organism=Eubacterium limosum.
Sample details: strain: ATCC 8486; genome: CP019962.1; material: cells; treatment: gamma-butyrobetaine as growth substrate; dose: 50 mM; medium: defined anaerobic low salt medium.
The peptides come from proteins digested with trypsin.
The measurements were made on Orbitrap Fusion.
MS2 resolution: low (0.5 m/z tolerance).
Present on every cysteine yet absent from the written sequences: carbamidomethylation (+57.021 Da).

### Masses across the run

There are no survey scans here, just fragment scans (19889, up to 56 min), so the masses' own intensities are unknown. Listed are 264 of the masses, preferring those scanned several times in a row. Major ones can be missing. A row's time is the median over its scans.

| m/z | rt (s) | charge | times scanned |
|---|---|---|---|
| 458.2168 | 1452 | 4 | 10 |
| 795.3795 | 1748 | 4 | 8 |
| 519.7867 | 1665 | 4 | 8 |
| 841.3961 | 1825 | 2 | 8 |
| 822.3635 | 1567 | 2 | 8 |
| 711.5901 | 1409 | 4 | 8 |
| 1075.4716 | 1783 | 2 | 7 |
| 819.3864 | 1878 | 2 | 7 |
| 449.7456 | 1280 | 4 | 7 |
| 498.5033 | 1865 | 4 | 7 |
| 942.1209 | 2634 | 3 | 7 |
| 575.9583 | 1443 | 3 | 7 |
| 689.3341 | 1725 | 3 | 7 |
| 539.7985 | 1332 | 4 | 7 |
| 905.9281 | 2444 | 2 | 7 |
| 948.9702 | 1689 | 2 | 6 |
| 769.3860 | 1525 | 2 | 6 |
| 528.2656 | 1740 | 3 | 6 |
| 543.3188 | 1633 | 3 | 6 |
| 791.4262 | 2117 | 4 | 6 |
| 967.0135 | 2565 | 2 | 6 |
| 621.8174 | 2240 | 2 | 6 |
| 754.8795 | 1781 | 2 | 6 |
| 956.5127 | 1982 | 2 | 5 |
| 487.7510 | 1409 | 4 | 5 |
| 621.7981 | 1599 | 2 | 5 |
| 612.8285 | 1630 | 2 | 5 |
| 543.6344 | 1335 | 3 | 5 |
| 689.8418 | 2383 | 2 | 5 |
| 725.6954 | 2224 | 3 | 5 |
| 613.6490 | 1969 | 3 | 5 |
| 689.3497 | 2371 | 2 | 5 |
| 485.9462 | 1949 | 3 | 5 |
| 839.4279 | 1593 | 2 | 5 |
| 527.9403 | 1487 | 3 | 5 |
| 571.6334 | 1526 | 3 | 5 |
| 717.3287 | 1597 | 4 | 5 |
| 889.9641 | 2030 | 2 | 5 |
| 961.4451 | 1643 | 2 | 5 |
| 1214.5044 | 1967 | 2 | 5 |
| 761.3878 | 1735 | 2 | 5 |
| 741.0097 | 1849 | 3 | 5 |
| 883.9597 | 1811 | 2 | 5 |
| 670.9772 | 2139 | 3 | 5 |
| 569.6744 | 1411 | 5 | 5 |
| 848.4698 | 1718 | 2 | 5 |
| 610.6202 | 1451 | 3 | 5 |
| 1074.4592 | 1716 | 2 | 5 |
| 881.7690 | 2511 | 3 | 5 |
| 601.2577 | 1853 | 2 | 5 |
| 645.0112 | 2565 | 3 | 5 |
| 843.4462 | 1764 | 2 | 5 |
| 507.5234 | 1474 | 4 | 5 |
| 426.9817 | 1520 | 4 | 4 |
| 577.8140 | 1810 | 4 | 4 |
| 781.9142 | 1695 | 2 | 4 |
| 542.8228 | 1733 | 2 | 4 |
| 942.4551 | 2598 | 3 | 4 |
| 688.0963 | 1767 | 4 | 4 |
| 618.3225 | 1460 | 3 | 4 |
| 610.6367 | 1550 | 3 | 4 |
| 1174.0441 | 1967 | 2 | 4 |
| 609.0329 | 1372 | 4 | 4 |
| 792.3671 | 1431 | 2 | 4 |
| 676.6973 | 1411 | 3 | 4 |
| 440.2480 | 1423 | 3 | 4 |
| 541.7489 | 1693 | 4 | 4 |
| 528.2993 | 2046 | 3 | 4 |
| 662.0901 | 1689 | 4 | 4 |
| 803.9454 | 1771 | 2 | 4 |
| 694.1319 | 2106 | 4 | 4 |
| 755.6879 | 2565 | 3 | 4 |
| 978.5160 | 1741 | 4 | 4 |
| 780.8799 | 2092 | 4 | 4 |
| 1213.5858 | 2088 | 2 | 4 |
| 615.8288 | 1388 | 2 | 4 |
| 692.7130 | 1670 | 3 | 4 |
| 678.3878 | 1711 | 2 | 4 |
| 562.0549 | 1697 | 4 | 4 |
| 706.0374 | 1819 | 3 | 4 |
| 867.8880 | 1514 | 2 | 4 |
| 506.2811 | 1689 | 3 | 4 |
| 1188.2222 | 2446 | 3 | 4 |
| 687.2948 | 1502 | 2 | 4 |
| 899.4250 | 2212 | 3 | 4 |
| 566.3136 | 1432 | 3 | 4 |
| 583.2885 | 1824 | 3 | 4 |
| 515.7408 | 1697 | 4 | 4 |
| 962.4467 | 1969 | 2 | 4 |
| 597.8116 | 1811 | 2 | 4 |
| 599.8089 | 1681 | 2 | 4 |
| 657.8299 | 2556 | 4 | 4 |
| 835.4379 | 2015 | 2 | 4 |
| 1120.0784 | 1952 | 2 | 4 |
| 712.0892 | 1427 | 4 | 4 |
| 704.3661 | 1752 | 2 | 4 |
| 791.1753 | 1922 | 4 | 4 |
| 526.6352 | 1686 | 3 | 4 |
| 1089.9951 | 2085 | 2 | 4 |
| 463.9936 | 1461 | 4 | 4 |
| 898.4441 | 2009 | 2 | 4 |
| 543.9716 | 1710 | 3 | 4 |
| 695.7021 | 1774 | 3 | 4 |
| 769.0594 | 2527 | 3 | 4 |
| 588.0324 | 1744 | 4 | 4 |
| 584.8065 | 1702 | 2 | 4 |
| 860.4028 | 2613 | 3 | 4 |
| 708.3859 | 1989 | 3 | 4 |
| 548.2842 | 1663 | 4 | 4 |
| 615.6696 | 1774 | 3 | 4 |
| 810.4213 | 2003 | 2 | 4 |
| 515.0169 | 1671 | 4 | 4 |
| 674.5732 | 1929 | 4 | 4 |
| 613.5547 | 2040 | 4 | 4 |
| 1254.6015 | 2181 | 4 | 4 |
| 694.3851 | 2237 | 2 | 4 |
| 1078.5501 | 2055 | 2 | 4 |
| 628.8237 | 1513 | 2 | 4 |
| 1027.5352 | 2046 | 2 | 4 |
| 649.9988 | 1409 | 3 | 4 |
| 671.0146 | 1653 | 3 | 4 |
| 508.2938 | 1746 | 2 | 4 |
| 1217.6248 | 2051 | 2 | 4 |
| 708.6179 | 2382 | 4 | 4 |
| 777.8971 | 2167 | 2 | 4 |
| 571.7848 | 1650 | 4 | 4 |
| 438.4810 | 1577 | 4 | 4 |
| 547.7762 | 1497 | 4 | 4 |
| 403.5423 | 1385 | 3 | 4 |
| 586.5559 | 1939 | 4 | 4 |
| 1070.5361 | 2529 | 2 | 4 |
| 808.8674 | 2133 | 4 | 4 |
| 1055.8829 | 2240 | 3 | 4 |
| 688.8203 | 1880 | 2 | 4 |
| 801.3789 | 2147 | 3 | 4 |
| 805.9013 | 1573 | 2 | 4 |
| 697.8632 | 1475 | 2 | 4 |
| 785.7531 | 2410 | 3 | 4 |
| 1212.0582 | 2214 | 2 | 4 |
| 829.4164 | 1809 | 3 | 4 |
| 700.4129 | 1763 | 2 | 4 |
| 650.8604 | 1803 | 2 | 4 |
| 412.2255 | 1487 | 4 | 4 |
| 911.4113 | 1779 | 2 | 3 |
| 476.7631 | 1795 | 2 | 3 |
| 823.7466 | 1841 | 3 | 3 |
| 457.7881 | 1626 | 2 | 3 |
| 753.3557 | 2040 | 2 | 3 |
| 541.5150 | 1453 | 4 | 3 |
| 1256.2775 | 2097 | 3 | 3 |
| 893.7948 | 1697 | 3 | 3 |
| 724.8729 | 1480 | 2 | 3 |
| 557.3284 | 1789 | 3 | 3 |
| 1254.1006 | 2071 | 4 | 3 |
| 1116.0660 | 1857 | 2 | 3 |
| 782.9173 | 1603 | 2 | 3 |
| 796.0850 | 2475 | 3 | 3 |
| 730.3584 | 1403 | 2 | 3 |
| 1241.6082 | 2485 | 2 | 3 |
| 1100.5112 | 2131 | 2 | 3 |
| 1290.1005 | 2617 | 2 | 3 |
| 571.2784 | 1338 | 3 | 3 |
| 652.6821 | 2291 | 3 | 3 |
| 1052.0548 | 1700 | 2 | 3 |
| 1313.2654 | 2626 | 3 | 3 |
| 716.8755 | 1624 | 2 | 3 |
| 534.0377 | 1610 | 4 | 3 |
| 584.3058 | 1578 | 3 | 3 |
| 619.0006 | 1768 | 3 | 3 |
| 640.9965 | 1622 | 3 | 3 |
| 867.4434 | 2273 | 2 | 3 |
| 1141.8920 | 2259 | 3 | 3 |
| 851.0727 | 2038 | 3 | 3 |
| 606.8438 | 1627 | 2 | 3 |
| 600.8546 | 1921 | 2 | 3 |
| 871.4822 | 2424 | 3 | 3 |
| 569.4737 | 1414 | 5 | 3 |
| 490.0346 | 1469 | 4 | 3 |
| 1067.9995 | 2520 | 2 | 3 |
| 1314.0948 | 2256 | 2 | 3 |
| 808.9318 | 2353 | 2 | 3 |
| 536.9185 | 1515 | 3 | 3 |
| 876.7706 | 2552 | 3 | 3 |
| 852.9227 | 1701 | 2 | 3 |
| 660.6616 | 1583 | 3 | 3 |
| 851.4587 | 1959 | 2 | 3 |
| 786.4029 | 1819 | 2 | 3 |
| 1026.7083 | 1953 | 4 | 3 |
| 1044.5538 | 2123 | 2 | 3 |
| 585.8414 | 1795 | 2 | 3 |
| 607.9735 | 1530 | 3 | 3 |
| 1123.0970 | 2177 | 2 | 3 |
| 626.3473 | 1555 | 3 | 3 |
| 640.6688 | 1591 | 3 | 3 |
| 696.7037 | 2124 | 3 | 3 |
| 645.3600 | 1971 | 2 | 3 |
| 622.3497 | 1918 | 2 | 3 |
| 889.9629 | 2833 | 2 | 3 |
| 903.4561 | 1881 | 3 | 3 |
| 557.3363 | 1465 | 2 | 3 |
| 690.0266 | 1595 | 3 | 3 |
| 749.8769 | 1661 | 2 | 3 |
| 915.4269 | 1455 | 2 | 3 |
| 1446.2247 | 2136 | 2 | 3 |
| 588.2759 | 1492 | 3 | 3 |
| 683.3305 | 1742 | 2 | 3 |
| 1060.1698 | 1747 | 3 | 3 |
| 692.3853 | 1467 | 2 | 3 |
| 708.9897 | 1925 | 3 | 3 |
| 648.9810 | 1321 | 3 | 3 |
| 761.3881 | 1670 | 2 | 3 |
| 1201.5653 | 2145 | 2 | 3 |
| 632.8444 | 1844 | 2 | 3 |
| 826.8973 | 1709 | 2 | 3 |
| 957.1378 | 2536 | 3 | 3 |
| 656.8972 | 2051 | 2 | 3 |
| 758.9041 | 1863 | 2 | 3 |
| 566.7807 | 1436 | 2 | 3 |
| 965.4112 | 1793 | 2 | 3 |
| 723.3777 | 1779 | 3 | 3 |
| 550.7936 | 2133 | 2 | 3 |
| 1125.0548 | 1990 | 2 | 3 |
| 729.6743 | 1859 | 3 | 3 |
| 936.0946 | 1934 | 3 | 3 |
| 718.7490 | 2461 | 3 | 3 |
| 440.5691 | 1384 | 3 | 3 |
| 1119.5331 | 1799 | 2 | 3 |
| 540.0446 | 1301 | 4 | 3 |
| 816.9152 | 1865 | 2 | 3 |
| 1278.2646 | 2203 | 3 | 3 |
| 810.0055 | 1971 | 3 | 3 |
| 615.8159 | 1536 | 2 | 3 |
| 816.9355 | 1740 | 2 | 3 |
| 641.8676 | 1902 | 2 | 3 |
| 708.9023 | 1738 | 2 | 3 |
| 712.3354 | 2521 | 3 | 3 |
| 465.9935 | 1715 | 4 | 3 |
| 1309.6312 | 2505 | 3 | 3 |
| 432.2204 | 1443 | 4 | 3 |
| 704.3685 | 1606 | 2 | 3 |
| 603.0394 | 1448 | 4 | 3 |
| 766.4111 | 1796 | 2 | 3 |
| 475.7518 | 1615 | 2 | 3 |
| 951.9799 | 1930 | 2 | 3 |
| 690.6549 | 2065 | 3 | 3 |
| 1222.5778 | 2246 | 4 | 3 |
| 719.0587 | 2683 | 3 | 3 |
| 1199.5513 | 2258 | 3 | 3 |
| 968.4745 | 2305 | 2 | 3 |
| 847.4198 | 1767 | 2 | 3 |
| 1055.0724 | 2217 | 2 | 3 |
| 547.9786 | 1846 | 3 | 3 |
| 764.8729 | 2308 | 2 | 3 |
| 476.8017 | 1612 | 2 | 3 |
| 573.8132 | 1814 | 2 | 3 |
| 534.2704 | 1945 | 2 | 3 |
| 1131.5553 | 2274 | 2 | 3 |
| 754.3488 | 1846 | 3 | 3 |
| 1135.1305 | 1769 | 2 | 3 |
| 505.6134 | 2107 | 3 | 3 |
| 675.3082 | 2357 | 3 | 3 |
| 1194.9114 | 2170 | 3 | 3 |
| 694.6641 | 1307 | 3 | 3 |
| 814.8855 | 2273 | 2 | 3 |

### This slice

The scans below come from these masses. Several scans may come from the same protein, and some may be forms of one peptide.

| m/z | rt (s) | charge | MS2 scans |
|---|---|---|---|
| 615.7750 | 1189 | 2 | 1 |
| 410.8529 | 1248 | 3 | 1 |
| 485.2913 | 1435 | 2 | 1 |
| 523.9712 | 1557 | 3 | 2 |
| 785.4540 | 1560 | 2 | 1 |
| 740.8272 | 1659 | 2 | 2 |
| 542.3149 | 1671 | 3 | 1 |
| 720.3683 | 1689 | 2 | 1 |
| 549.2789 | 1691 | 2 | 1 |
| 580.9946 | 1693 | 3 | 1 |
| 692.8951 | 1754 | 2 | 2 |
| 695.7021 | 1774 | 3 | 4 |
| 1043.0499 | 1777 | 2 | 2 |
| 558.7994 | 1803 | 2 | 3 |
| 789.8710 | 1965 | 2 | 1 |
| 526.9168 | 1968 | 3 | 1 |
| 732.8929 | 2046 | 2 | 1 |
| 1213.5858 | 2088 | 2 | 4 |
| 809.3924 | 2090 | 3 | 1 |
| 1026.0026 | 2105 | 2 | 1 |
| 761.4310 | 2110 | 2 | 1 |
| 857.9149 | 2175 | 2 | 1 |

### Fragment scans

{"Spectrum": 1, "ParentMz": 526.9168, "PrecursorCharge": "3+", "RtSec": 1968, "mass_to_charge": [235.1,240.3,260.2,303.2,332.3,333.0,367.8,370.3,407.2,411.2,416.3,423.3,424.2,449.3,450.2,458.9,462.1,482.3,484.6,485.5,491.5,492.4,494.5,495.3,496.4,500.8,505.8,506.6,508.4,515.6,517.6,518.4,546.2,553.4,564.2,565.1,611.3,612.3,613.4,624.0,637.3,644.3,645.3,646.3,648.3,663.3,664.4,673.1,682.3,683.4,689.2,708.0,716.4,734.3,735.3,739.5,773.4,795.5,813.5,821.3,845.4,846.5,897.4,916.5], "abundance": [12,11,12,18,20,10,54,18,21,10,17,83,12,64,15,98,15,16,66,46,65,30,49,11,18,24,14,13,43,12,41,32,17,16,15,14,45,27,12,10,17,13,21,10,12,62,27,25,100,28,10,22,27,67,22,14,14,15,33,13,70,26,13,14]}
Match: SFDDVVAYADYSVK 99%
Source protein: Imidazole glycerol phosphate synthase subunit HisH (hisH, A0AAC9QS64)
Fragment ions: 235.1 -> b2, 367.8 -> b7^2, 423.3 -> y7^2, 449.3 -> b8^2, 458.9 -> y8^2, 484.6 -> b9^2, 508.4 -> y9^2, 546.2 -> b5-H2O, 564.2 -> b5, 611.3 -> y5, 624.0 -> b11^2, 645.3 -> b6-H2O, 646.3 -> b6-H2O isotope, 663.3 -> b6, 664.4 -> b6 isotope, 673.1 -> y12^2, 682.3 -> y6, 683.4 -> y6 isotope, 716.4 -> b7-H2O, 734.3 -> b7, 735.3 -> b7 isotope, 845.4 -> y7, 846.5 -> y7 isotope, 897.4 -> b8, 916.5 -> y8

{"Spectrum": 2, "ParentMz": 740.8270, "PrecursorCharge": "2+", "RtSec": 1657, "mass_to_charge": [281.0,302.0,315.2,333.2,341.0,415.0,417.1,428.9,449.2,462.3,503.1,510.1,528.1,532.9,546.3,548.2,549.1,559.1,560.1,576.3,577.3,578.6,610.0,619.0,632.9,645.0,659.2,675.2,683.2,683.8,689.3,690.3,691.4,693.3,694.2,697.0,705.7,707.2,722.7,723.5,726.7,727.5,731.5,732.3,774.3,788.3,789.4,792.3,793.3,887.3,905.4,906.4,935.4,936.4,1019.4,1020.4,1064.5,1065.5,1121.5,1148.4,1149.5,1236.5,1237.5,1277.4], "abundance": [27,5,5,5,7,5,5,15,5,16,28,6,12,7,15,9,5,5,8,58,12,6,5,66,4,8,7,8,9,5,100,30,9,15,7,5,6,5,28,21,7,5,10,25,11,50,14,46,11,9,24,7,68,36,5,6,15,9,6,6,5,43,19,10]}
Match: DEN[Deamidated]GEFVLNEEGK 98%
Source protein: Bifunctional protein FolD (folD, A0AAC9QSF5)
Fragment ions: 315.2 -> y3-H2O, 333.2 -> y3, 417.1 -> b4, 462.3 -> y4, 528.1 -> b5-H2O, 532.9 -> y9^2, 546.3 -> b5, 559.1 -> y5-NH3, 576.3 -> y5, 577.3 -> y5 isotope, 619.0 -> y11^2, 675.2 -> b6-H2O, 683.2 -> y12^2, 689.3 -> y6, 690.3 -> y6 isotope, 693.3 -> b6, 694.2 -> b6 isotope, 774.3 -> b7-H2O, 788.3 -> y7, 789.4 -> y7 isotope, 792.3 -> b7, 793.3 -> b7 isotope, 887.3 -> b8-H2O, 905.4 -> b8, 906.4 -> b8 isotope, 935.4 -> y8, 936.4 -> y8 isotope, 1019.4 -> b9, 1064.5 -> y9, 1065.5 -> y9 isotope, 1121.5 -> y10, 1148.4 -> b10, 1149.5 -> b10 isotope, 1236.5 -> y11, 1237.5 -> y11 isotope, 1277.4 -> b11

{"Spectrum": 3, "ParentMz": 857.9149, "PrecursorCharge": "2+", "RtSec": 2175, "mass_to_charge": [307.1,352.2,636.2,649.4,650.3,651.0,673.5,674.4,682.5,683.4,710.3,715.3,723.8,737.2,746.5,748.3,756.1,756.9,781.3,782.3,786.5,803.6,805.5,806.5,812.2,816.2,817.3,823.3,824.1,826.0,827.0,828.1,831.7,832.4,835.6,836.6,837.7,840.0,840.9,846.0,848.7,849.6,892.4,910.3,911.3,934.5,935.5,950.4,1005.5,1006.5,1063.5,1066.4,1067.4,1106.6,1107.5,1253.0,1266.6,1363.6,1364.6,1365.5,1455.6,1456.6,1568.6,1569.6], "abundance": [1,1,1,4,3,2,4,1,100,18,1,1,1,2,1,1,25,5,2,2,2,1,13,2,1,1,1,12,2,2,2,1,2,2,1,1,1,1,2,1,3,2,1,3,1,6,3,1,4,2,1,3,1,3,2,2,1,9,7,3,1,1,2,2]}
Match: GFFPCTAEGVM[Oxidation]ELLK 99%
Source protein: Bifunctional protein FolD (folD, A0AAC9QSF5)
Fragment ions: 649.4 -> y5, 682.5 -> y12^2, 756.1 -> y13^2, 781.3 -> b7, 805.5 -> y7, 806.5 -> y7 isotope, 910.3 -> b8, 911.3 -> b8 isotope, 934.5 -> y8, 935.5 -> y8 isotope, 1005.5 -> y9, 1006.5 -> y9 isotope, 1066.4 -> b10, 1067.4 -> b10 isotope, 1106.6 -> y10, 1107.5 -> y10 isotope, 1363.6 -> y12, 1364.6 -> y12 isotope, 1455.6 -> b13, 1456.6 -> b13 isotope, 1568.6 -> b14, 1569.6 -> b14 isotope

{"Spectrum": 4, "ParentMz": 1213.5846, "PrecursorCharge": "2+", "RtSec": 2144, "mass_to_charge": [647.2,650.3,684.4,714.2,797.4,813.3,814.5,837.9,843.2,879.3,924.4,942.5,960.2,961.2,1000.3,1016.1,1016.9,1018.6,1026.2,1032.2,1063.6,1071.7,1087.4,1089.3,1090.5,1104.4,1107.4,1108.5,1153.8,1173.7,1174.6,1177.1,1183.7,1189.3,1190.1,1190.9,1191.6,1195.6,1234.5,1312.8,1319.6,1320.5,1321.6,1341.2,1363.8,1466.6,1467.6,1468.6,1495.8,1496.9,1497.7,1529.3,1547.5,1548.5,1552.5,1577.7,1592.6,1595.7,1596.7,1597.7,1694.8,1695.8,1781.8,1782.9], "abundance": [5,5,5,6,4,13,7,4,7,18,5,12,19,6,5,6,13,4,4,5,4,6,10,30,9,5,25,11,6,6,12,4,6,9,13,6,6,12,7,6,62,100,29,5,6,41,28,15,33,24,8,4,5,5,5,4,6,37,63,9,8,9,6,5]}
Match: SSIEVESVEFPEDVTQADFVAK 90%
Source protein: Bifunctional protein FolD (folD, A0AAC9QSF5)
Fragment ions: 650.3 -> y6, 714.2 -> b7-H2O, 813.3 -> b8-H2O, 814.5 -> b8-H2O isotope, 879.3 -> y8, 960.2 -> b9, 961.2 -> b9 isotope, 1089.3 -> b10-H2O, 1090.5 -> b10-H2O isotope, 1107.4 -> b10, 1108.5 -> b10 isotope, 1319.6 -> y12, 1466.6 -> y13, 1467.6 -> y13 isotope, 1547.5 -> b14, 1548.5 -> b14 isotope, 1577.7 -> y14-H2O, 1595.7 -> y14, 1694.8 -> y15, 1695.8 -> y15 isotope, 1781.8 -> y16, 1782.9 -> y16 isotope

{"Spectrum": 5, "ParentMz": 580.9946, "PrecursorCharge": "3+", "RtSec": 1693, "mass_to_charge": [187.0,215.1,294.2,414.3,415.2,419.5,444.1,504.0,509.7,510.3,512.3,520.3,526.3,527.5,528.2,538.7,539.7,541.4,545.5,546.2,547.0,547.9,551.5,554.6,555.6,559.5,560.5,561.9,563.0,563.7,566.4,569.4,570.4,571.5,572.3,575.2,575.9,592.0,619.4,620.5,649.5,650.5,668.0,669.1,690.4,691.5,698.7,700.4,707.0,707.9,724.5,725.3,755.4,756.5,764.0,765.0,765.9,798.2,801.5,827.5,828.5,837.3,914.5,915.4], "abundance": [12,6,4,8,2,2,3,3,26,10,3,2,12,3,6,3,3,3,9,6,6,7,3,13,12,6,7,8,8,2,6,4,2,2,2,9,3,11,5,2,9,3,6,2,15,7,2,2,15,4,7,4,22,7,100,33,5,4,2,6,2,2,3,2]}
Match: TLNDDKNIHAVLIFK 99%
Source protein: Bifunctional protein FolD (folD, A0AAC9QSF5)
Fragment ions: 187.0 -> a2, 215.1 -> b2, 294.2 -> y2, 414.3 -> y7^2, 444.1 -> b4, 509.7 -> y13^3, 520.3 -> y4, 526.3 -> b9^2, 561.9 -> b10^2, 575.2 -> parent-H2O^3, 592.0 -> y10^2, 619.4 -> y5, 620.5 -> y5 isotope, 649.5 -> y11^2, 668.0 -> b12^2, 690.4 -> y6, 691.5 -> y6 isotope, 707.0 -> y12^2, 724.5 -> b13^2, 764.0 -> y13^2, 827.5 -> y7, 828.5 -> y7 isotope, 914.5 -> b8

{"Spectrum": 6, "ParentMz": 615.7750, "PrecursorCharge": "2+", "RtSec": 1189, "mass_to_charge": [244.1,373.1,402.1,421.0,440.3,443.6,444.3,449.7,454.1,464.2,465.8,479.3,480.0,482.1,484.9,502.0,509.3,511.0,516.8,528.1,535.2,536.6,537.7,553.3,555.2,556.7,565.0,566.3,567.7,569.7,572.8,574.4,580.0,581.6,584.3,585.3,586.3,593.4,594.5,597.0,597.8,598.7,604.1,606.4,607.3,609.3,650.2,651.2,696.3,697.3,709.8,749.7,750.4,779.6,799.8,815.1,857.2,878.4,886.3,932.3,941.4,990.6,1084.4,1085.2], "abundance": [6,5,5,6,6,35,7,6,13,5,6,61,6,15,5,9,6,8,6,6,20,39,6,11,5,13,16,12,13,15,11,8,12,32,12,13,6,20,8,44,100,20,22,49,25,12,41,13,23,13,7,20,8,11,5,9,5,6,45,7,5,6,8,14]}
Match: TGDAHVDCLDK 99%
Source protein: Bifunctional protein FolD (folD, A0AAC9QSF5)
Fragment ions: 244.1 -> y2-H2O, 443.6 -> y7^2, 454.1 -> a5, 464.2 -> b5-H2O, 479.3 -> y8^2, 482.1 -> b5, 535.2 -> y4, 536.6 -> y9^2, 606.4 -> parent-H2O^2, 650.2 -> y5, 651.2 -> y5 isotope, 696.3 -> b7, 697.3 -> b7 isotope, 886.3 -> y7, 941.4 -> a9, 1084.4 -> b10

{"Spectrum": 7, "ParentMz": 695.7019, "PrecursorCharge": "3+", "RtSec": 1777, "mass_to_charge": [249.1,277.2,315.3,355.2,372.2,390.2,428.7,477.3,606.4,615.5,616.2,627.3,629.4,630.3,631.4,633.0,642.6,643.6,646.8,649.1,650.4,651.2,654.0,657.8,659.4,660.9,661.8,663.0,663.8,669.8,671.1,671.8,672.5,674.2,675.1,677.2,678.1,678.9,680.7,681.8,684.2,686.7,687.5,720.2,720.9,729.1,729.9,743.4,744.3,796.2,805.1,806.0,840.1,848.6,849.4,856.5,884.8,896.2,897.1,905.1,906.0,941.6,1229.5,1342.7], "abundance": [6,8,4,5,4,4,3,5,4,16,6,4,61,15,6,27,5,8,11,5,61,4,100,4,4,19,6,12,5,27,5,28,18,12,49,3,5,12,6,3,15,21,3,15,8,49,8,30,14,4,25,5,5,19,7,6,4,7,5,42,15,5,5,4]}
Match: YILSPEKDPDALNPTNLGK 90%
Source protein: Bifunctional protein FolD (folD, A0AAC9QSF5)
Fragment ions: 249.1 -> a2, 277.2 -> b2, 315.3 -> y6^2, 390.2 -> b3, 428.7 -> y8^2, 477.3 -> b4, 606.4 -> b11-H2O^2, 615.5 -> b11^2, 629.4 -> y6, 630.3 -> y6 isotope, 663.0 -> b12-H2O^2, 671.8 -> b12^2, 720.2 -> b13-H2O^2 or b13-NH3^2, 729.1 -> b13^2, 743.4 -> y7, 744.3 -> y7 isotope, 805.1 -> y15^2, 848.6 -> y16^2, 856.5 -> y8, 905.1 -> y17^2, 941.6 -> b17^2, 1229.5 -> b11, 1342.7 -> b12

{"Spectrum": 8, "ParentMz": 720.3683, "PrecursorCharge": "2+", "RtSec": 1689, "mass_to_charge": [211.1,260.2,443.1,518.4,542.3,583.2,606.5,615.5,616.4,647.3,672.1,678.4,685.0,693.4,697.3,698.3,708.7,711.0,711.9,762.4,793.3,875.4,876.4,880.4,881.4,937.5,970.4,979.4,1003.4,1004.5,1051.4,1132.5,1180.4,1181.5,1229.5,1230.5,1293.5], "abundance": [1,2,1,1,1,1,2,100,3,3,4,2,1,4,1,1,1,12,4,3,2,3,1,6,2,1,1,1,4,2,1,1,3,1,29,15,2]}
Match: PLPEQLDEEEIK 99%
Source protein: Bifunctional protein FolD (folD, A0AAC9QSF5)
Fragment ions: 211.1 -> b2, 260.2 -> y2, 615.5 -> y10^2, 647.3 -> y5, 672.1 -> y11^2, 678.4 -> b6, 711.0 -> parent-H2O^2, 762.4 -> y6, 793.3 -> b7, 875.4 -> y7, 876.4 -> y7 isotope, 1003.4 -> y8, 1004.5 -> y8 isotope, 1051.4 -> b9, 1180.4 -> b10, 1181.5 -> b10 isotope, 1229.5 -> y10, 1230.5 -> y10 isotope, 1293.5 -> b11

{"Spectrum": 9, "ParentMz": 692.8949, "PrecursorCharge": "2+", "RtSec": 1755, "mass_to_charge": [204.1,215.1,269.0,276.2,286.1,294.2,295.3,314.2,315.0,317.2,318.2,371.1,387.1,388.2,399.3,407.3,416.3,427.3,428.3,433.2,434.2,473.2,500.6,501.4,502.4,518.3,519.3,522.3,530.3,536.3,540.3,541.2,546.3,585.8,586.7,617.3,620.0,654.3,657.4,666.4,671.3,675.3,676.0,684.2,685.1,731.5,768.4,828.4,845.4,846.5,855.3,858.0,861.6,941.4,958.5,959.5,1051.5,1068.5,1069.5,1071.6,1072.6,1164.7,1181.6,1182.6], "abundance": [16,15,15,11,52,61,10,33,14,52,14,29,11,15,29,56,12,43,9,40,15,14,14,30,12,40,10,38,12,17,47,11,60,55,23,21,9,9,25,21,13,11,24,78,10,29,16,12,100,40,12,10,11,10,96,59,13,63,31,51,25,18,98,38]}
Match: DVVIINNSNVLGK 99%
Source protein: Bifunctional protein FolD (folD, A0AAC9QSF5)
Fragment ions: 204.1 -> y2, 215.1 -> b2, 286.1 -> a3, 314.2 -> b3, 317.2 -> y3, 399.3 -> a4 or y4-NH3, 416.3 -> y4, 427.3 -> b4, 428.3 -> b4 isotope, 522.3 -> b5-H2O, 530.3 -> y5, 536.3 -> y10^2, 540.3 -> b5, 541.2 -> b5 isotope, 585.8 -> y11^2, 617.3 -> y6, 654.3 -> b6, 684.2 -> parent-H2O^2, 731.5 -> y7, 768.4 -> b7, 828.4 -> y8-NH3, 845.4 -> y8, 846.5 -> y8 isotope, 855.3 -> b8, 958.5 -> y9, 959.5 -> y9 isotope, 1051.5 -> b10-NH3, 1068.5 -> b10, 1069.5 -> b10 isotope, 1071.6 -> y10, 1072.6 -> y10 isotope, 1164.7 -> b11-NH3, 1181.6 -> b11, 1182.6 -> b11 isotope

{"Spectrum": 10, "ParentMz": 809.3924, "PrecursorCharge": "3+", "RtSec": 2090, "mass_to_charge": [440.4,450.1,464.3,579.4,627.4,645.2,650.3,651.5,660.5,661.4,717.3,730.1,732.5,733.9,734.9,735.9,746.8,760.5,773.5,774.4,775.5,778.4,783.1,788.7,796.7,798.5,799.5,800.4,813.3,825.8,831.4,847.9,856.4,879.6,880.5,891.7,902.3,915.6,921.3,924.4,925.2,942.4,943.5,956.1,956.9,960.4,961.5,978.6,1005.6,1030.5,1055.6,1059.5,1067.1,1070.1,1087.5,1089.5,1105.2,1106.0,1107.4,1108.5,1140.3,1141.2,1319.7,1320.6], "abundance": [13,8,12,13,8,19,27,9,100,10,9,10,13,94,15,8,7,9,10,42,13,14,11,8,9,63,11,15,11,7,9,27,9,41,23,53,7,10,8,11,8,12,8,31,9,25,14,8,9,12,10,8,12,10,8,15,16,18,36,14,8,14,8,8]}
The same neutral mass as scan 4, in a different charge state. Shared peaks include that scan's b9, b10, y6, y8 and y12.
Match: SSIEVESVEFPEDVTQADFVAK 99%
Source protein: Bifunctional protein FolD (folD, A0AAC9QSF5)
Fragment ions: 440.4 -> y8^2, 464.3 -> y4, 579.4 -> y5, 627.4 -> b6-H2O, 645.2 -> b6, 650.3 -> y6, 651.5 -> y6 isotope, 660.5 -> y12^2, 732.5 -> b7, 733.9 -> y13^2, 760.5 -> y7-H2O, 774.4 -> b14^2, 778.4 -> y7, 798.5 -> y14^2, 813.3 -> b8-H2O, 831.4 -> b8, 847.9 -> y15^2, 879.6 -> y8, 880.5 -> y8 isotope, 891.7 -> y16^2, 915.6 -> b17-H2O^2, 924.4 -> b17^2, 942.4 -> b9-H2O, 943.5 -> b9-H2O isotope, 956.1 -> y17^2, 960.4 -> b9, 961.5 -> b9 isotope, 978.6 -> y9, 1005.6 -> y18^2, 1055.6 -> b19^2, 1070.1 -> y19^2, 1089.5 -> b10-H2O, 1105.2 -> b20^2, 1107.4 -> b10, 1108.5 -> b10 isotope, 1319.7 -> y12

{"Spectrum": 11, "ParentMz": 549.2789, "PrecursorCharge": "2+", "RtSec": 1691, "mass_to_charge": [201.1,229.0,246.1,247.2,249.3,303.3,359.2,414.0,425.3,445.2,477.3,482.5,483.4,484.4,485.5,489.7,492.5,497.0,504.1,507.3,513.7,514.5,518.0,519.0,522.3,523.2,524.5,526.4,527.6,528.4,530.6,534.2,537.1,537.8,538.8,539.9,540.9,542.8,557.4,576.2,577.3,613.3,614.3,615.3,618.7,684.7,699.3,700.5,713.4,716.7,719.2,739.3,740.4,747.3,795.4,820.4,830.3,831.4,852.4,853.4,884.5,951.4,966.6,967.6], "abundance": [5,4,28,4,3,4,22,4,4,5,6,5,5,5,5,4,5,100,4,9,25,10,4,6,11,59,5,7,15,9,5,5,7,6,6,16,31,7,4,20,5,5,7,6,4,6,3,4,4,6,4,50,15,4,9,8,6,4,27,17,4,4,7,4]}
Match: MNIYMAAGVK 99%
Source protein: Putative restriction endonuclease domain-containing protein (B2M23_07940, A0AAC9QTM2)
Fragment ions: 229.0 -> b2-NH3, 246.1 -> b2 or y2, 303.3 -> y3, 359.2 -> b3, 445.2 -> y5, 504.1 -> b4-H2O, 522.3 -> b4, 576.2 -> y6, 577.3 -> y6 isotope, 739.3 -> y7, 740.4 -> y7 isotope, 795.4 -> b7, 852.4 -> y8 or b8, 951.4 -> b9, 966.6 -> y9, 967.6 -> y9 isotope

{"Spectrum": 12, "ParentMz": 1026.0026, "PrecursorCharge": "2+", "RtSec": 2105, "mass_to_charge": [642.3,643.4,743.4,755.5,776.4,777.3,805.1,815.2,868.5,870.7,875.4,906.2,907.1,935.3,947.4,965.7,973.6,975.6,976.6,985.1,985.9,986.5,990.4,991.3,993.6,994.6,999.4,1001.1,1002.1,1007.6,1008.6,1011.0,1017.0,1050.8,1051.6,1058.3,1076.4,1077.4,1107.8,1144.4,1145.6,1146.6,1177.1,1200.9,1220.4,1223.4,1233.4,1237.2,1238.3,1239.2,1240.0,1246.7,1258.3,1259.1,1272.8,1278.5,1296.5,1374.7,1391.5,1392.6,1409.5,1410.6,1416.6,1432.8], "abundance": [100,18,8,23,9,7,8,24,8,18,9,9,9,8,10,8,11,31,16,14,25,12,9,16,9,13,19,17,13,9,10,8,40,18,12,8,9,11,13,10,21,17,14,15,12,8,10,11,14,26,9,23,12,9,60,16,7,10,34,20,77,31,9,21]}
Match: STEDGEWTGLGYIPGEIVK 90%
Source protein: Imidazole glycerol phosphate synthase subunit HisH (hisH, A0AAC9QS64)
Fragment ions: 642.3 -> y6, 643.4 -> y6 isotope, 755.5 -> y7, 906.2 -> b8, 935.3 -> a9, 975.6 -> y9, 976.6 -> y9 isotope, 1017.0 -> parent-H2O^2, 1076.4 -> b10, 1145.6 -> y11, 1146.6 -> y11 isotope, 1246.7 -> y12, 1278.5 -> b12-H2O, 1296.5 -> b12, 1409.5 -> b13, 1410.6 -> b13 isotope, 1432.8 -> y13

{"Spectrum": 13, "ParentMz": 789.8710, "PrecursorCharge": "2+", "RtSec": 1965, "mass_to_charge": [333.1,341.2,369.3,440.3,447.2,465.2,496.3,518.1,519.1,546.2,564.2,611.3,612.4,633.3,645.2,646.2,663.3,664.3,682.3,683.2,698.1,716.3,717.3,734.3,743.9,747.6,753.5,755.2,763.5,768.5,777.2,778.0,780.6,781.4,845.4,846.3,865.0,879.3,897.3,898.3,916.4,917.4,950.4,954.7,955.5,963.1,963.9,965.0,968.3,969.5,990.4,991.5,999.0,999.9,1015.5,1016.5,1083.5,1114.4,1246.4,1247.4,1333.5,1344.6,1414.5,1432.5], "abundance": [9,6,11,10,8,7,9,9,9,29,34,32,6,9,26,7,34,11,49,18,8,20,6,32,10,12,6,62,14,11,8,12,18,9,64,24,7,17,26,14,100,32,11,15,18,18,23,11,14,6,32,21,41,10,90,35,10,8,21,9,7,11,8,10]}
Same neutral mass as scan 1, at another charge and at about the same time. The peaks in common include that scan's b5, b6, b7, b8, y5, y6, y7 and y8.
Match: SFDDVVAYADYSVK 99%
Source protein: Imidazole glycerol phosphate synthase subunit HisH (hisH, A0AAC9QS64)
Fragment ions: 333.1 -> y3, 447.2 -> b4-H2O, 465.2 -> b4, 496.3 -> y4, 546.2 -> b5-H2O, 564.2 -> b5, 611.3 -> y5, 612.4 -> y5 isotope, 645.2 -> b6-H2O, 663.3 -> b6, 682.3 -> y6, 683.2 -> y6 isotope, 716.3 -> b7-H2O, 717.3 -> b7-H2O isotope, 734.3 -> b7, 780.6 -> parent-H2O^2, 845.4 -> y7, 846.3 -> y7 isotope, 879.3 -> b8-H2O, 897.3 -> b8, 898.3 -> b8 isotope, 916.4 -> y8, 917.4 -> y8 isotope, 950.4 -> b9-H2O, 968.3 -> b9, 969.5 -> b9 isotope, 1015.5 -> y9, 1016.5 -> y9 isotope, 1083.5 -> b10, 1114.4 -> y10, 1246.4 -> b11, 1247.4 -> b11 isotope, 1333.5 -> b12, 1344.6 -> y12, 1414.5 -> b13-H2O, 1432.5 -> b13

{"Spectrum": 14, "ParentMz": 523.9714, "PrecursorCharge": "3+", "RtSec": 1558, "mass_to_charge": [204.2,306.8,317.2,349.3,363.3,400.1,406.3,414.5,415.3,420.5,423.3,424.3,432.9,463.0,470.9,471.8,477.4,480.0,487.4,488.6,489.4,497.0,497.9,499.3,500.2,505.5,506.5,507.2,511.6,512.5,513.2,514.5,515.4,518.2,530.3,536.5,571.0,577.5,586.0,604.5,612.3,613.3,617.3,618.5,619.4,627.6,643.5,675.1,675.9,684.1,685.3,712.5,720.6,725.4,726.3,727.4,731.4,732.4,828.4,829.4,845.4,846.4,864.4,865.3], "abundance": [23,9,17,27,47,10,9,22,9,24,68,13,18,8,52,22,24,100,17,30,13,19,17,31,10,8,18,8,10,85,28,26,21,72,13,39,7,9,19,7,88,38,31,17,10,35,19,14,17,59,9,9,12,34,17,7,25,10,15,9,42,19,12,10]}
Compared with scan 9, this peptide measures about 185.12 Da heavier. The peaks in common include scan 9's y2, y3, y5, y6, y7, y8, y10^2 and y11^2. Shifted by that mass: that scan's b2 to 400.1 (b4 here), b3 to 499.3 (b5 here), b4 to 612.3 (b6 here), b5 to 725.4 (b7 here).
Match: GKDVVIINNSNVLGK 99%
Source protein: Bifunctional protein FolD (folD, A0AAC9QSF5)
Fragment ions: 204.2 -> y2, 306.8 -> b6^2, 317.2 -> y3, 363.3 -> b7^2, 400.1 -> b4, 420.5 -> b8^2, 423.3 -> y8^2, 477.4 -> b9^2, 480.0 -> y9^2, 499.3 -> b5, 500.2 -> b5 isotope, 518.2 -> parent-H2O^3, 530.3 -> y5, 536.5 -> y10^2, 586.0 -> y11^2, 612.3 -> b6, 613.3 -> b6 isotope, 617.3 -> y6, 618.5 -> y6 isotope, 627.6 -> b12^2, 684.1 -> b13^2, 712.5 -> b14^2, 725.4 -> b7, 726.3 -> b7 isotope, 731.4 -> y7, 732.4 -> y7 isotope, 845.4 -> y8, 846.4 -> y8 isotope

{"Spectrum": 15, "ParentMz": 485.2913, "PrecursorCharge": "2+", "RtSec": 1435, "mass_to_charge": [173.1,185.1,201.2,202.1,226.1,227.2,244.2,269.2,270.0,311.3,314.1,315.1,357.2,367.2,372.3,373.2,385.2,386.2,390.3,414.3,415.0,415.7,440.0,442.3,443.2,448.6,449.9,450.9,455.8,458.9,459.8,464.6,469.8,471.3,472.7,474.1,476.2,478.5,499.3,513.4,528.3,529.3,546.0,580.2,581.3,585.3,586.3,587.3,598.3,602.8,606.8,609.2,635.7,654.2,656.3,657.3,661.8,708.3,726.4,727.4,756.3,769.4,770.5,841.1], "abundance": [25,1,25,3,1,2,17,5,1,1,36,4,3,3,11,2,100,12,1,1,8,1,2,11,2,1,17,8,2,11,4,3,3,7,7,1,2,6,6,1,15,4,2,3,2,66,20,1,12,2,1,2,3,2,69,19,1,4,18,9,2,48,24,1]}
Match: SLIAGGVQPK 99%
Source protein: Bifunctional protein FolD (folD, A0AAC9QSF5)
Fragment ions: 173.1 -> a2, 201.2 -> b2, 244.2 -> y2, 314.1 -> b3, 357.2 -> a4, 367.2 -> b4-H2O, 372.3 -> y3, 373.2 -> y3 isotope, 385.2 -> b4, 386.2 -> b4 isotope, 442.3 -> b5, 443.2 -> b5 isotope, 471.3 -> y4, 499.3 -> b6, 528.3 -> y5, 529.3 -> y5 isotope, 585.3 -> y6, 586.3 -> y6 isotope, 598.3 -> b7, 656.3 -> y7, 657.3 -> y7 isotope, 708.3 -> b8-H2O, 726.4 -> b8, 727.4 -> b8 isotope, 769.4 -> y8, 770.5 -> y8 isotope

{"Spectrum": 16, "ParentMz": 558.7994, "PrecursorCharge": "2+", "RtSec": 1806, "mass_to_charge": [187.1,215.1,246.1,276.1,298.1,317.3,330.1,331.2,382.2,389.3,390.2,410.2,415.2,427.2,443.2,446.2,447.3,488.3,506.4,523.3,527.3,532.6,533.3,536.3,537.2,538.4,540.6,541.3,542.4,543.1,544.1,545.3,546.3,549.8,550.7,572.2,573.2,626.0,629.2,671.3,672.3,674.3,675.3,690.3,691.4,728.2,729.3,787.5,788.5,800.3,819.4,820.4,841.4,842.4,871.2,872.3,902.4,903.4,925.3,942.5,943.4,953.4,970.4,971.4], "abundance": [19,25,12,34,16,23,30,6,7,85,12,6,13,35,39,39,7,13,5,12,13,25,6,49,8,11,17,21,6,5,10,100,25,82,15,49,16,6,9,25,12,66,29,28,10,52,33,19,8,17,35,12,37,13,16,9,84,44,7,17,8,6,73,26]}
Match: DVDLEGVITR 99%
Source protein: Imidazole glycerol phosphate synthase subunit HisH (hisH, A0AAC9QS64)
Fragment ions: 187.1 -> a2, 215.1 -> b2, 276.1 -> y2, 330.1 -> b3, 389.3 -> y3, 390.2 -> y3 isotope, 415.2 -> a4, 443.2 -> b4, 488.3 -> y4, 527.3 -> y5-H2O, 545.3 -> y5, 546.3 -> y5 isotope, 549.8 -> parent-H2O^2, 572.2 -> b5, 573.2 -> b5 isotope, 629.2 -> b6, 674.3 -> y6, 675.3 -> y6 isotope, 728.2 -> b7, 787.5 -> y7, 788.5 -> y7 isotope, 841.4 -> b8, 842.4 -> b8 isotope, 902.4 -> y8, 903.4 -> y8 isotope, 942.5 -> b9, 943.4 -> b9 isotope

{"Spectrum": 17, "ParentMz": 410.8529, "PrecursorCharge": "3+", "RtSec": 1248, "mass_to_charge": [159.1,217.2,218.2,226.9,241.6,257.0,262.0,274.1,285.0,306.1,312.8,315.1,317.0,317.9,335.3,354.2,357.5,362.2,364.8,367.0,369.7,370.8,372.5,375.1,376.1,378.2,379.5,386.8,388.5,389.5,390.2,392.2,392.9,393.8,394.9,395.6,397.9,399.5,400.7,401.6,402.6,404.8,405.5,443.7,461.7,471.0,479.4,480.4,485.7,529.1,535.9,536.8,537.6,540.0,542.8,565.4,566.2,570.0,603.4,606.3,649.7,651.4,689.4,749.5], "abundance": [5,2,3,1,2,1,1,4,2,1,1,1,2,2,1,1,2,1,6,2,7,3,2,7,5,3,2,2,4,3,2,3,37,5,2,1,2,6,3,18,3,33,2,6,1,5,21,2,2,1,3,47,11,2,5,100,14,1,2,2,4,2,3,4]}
The same neutral mass as scan 6, in a different charge state. Recurring here: that scan's y7^2, y8^2 and y9^2.
Match: TGDAHVDCLDK 99%
Source protein: Bifunctional protein FolD (folD, A0AAC9QSF5)
Fragment ions: 159.1 -> b2, 274.1 -> b3, 404.8 -> parent-H2O^3, 443.7 -> y7^2, 479.4 -> y8^2, 536.8 -> y9^2, 542.8 -> b10^2, 565.4 -> y10^2, 749.5 -> y6

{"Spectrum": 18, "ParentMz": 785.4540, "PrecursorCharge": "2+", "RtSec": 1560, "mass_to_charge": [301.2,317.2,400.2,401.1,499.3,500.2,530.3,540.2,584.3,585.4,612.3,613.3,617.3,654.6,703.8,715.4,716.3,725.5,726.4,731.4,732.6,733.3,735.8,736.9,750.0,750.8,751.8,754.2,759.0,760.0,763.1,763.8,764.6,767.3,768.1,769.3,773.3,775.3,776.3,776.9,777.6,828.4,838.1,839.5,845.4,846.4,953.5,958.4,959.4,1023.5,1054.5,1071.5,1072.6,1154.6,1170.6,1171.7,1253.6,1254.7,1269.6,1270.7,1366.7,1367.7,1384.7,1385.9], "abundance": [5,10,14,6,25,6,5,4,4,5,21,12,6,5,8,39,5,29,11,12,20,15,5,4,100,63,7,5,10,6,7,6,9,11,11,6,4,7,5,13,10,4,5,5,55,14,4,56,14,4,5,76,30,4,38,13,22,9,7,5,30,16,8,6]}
Same neutral mass as scan 14, in a different charge state and at about the same time. Shared peaks include scan 14's b5, b6, b7, y3, y5, y6, y7 and y8.
Match: GKDVVIINNSNVLGK 99%
Source protein: Bifunctional protein FolD (folD, A0AAC9QSF5)
Fragment ions: 301.2 -> b3, 317.2 -> y3, 400.2 -> b4, 499.3 -> b5, 500.2 -> b5 isotope, 530.3 -> y5, 584.3 -> a6, 612.3 -> b6, 617.3 -> y6, 725.5 -> b7, 726.4 -> b7 isotope, 731.4 -> y7, 828.4 -> y8-NH3, 839.5 -> b8, 845.4 -> y8, 846.4 -> y8 isotope, 953.5 -> b9, 958.4 -> y9, 959.4 -> y9 isotope, 1023.5 -> b10-NH3, 1054.5 -> y10-NH3, 1071.5 -> y10, 1072.6 -> y10 isotope, 1154.6 -> b11, 1170.6 -> y11, 1171.7 -> y11 isotope, 1253.6 -> b12, 1254.7 -> b12 isotope, 1269.6 -> y12, 1270.7 -> y12 isotope, 1366.7 -> b13, 1367.7 -> b13 isotope, 1384.7 -> y13, 1385.9 -> y13 isotope

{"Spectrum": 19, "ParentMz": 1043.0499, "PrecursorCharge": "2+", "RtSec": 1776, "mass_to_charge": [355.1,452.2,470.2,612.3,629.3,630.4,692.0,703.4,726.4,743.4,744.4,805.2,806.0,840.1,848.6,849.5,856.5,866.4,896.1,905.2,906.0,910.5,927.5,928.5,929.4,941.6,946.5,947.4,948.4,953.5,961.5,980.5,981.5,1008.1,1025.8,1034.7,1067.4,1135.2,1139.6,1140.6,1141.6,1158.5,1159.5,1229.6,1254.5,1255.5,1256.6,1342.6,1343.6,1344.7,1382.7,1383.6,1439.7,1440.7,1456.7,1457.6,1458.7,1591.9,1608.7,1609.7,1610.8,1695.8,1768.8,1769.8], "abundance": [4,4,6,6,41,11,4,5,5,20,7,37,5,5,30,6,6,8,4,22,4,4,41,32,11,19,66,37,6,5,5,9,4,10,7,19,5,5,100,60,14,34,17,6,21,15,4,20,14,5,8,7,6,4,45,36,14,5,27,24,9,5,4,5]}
Same neutral mass as scan 7, at another charge and at about the same time. Recurring here: that scan's b12, b17^2, y6, y7, y8, y15^2, y16^2 and y17^2.
Match: YILSPEKDPDALNPTNLGK 99%
Source protein: Bifunctional protein FolD (folD, A0AAC9QSF5)
Fragment ions: 612.3 -> y6-NH3, 629.3 -> y6, 630.4 -> y6 isotope, 692.0 -> y13^2, 703.4 -> b6, 726.4 -> y7-NH3, 743.4 -> y7, 744.4 -> y7 isotope, 805.2 -> y15^2, 848.6 -> y16^2, 856.5 -> y8, 905.2 -> y17^2, 910.5 -> y9-NH3, 927.5 -> y9, 941.6 -> b17^2, 946.5 -> b8, 947.4 -> b8 isotope, 1139.6 -> y11, 1140.6 -> y11 isotope, 1158.5 -> b10, 1159.5 -> b10 isotope, 1229.6 -> b11, 1254.5 -> y12, 1255.5 -> y12 isotope, 1342.6 -> b12, 1343.6 -> b12 isotope, 1382.7 -> y13, 1383.6 -> y13 isotope, 1439.7 -> b13-NH3, 1440.7 -> b13-NH3 isotope, 1456.7 -> b13, 1457.6 -> b13 isotope, 1591.9 -> y15-NH3, 1608.7 -> y15, 1609.7 -> y15 isotope, 1695.8 -> y16, 1768.8 -> b16, 1769.8 -> b16 isotope

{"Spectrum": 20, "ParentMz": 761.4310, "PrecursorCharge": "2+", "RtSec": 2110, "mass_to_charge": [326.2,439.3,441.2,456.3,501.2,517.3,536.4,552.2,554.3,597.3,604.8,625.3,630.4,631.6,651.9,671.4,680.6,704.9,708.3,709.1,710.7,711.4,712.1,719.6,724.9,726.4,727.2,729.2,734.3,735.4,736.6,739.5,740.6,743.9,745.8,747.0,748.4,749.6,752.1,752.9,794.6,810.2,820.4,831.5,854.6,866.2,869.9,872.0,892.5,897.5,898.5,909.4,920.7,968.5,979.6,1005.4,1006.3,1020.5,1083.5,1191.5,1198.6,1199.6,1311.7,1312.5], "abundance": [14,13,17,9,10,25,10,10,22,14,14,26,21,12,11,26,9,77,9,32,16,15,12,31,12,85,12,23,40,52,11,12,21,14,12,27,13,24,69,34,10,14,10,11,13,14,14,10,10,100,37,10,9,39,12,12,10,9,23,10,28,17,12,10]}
Match: LPLDDAPAVLGEIAK 99%
Source protein: Galactitol-1-phosphate 5-dehydrogenase (PTZ04_19250, A0ABT5UTW2)
Fragment ions: 439.3 -> b4, 517.3 -> y5, 554.3 -> b5, 597.3 -> a6, 625.3 -> b6, 630.4 -> y6, 704.9 -> y14^2, 711.4 -> y7-H2O, 752.1 -> parent-H2O^2, 892.5 -> b9, 897.5 -> y9, 898.5 -> y9 isotope, 968.5 -> y10, 1005.4 -> b10, 1083.5 -> y11, 1191.5 -> b12, 1198.6 -> y12, 1199.6 -> y12 isotope, 1311.7 -> y13, 1312.5 -> y13 isotope

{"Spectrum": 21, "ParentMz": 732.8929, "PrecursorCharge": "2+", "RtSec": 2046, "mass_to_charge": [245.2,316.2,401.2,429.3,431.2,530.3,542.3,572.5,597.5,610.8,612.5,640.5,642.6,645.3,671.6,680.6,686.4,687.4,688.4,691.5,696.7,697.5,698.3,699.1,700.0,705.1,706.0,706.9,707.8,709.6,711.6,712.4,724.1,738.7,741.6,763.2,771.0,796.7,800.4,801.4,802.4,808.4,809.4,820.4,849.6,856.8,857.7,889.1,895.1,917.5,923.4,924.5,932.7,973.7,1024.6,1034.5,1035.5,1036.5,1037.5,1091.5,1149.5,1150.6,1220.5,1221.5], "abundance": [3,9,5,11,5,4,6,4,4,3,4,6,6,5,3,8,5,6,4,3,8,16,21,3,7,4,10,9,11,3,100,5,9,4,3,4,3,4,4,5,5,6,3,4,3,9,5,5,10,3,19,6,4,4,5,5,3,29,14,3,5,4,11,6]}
Match: MIAIIDYDVGNLK 99%
Source protein: Imidazole glycerol phosphate synthase subunit HisH (hisH, A0AAC9QS64)
Fragment ions: 245.2 -> b2, 316.2 -> b3, 401.2 -> a4, 429.3 -> b4, 431.2 -> y4, 530.3 -> y5, 542.3 -> b5, 645.3 -> y6, 724.1 -> parent-H2O^2, 808.4 -> y7, 809.4 -> y7 isotope, 820.4 -> b7, 917.5 -> b8-H2O, 923.4 -> y8, 924.5 -> y8 isotope, 1034.5 -> b9, 1035.5 -> b9 isotope, 1036.5 -> y9, 1037.5 -> y9 isotope, 1091.5 -> b10, 1149.5 -> y10, 1150.6 -> y10 isotope, 1220.5 -> y11, 1221.5 -> y11 isotope

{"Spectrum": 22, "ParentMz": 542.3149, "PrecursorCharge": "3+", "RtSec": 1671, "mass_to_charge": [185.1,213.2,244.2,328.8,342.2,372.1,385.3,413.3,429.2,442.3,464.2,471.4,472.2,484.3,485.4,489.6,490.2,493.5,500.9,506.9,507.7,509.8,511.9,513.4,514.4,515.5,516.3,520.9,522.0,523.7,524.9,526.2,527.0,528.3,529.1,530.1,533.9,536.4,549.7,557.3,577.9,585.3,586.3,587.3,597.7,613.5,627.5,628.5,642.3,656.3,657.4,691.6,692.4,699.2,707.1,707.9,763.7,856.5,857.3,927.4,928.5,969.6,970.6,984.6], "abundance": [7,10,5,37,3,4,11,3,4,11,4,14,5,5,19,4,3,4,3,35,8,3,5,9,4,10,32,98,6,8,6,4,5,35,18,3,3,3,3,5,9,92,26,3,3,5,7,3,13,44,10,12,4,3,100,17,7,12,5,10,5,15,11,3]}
Compared with scan 15, the neutral mass is about 655.35 Da heavier. Recurring here: that scan's y2, y4 and y6. Moved by the same mass: scan 15's b2 to 856.5 (b8 here).
Match: VLEDAKSLIAGGVQPK 99%
Source protein: Bifunctional protein FolD (folD, A0AAC9QSF5)
Fragment ions: 185.1 -> a2, 213.2 -> b2, 244.2 -> y2, 328.8 -> b6^2 or y7^2, 342.2 -> b3, 385.3 -> y8^2, 471.4 -> y4, 472.2 -> y4 isotope, 485.4 -> y10^2 or b9^2, 520.9 -> b10^2, 528.3 -> y5 or b5, 577.9 -> b12^2, 585.3 -> y6, 586.3 -> y6 isotope, 627.5 -> b13^2, 642.3 -> y13^2, 656.3 -> y7 or b6, 691.6 -> b14^2, 707.1 -> y14^2, 856.5 -> b8, 857.3 -> b8 isotope, 969.6 -> y10 or b9

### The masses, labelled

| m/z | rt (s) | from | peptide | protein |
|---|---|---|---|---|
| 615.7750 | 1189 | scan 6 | TGDAHVDCLDK | folD |
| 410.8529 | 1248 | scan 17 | TGDAHVDCLDK | folD |
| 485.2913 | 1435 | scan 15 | SLIAGGVQPK | folD |
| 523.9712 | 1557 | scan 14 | GKDVVIINNSNVLGK | folD |
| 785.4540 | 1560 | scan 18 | GKDVVIINNSNVLGK | folD |
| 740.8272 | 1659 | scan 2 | DEN[Deamidated]GEFVLNEEGK | folD |
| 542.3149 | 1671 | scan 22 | VLEDAKSLIAGGVQPK | folD |
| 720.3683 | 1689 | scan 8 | PLPEQLDEEEIK | folD |
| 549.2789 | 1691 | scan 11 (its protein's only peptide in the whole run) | MNIYMAAGVK | Putative restriction endonuclease domain-containing protein (A0AAC9QTM2) (rests on one peptide) |
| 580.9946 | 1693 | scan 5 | TLNDDKNIHAVLIFK | folD |
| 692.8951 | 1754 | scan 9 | DVVIINNSNVLGK | folD |
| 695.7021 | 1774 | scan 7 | YILSPEKDPDALNPTNLGK | folD |
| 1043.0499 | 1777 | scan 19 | YILSPEKDPDALNPTNLGK | folD |
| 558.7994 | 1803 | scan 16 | DVDLEGVITR | hisH |
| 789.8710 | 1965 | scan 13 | SFDDVVAYADYSVK | hisH |
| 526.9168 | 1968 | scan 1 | SFDDVVAYADYSVK | hisH |
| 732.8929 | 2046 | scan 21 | MIAIIDYDVGNLK | hisH |
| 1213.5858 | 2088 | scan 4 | SSIEVESVEFPEDVTQADFVAK | folD |
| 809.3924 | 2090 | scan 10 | SSIEVESVEFPEDVTQADFVAK | folD |
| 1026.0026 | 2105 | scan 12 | STEDGEWTGLGYIPGEIVK | hisH |
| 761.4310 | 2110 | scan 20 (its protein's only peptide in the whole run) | LPLDDAPAVLGEIAK | Galactitol-1-phosphate 5-dehydrogenase (A0ABT5UTW2) (rests on one peptide) |
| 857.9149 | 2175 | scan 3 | GFFPCTAEGVM[Oxidation]ELLK | folD |

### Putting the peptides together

- Scans 1, 12, 13, 16 and 21: 4 peptides of Imidazole glycerol phosphate synthase subunit HisH (hisH, A0AAC9QS64). These scans cover residues 1-13, 21-30, 89-107 and 153-166 of its 202 residues.
- Scans 2, 3, 4, 5, 6, 7, 8, 9, 10, 14, 15, 17, 18, 19 and 22: 11 peptides of Bifunctional protein FolD (folD, A0AAC9QSF5). These scans cover residues 19-34, 60-81, 84-129, 137-151, 159-173, 237-249 and 253-263 of its 300 residues.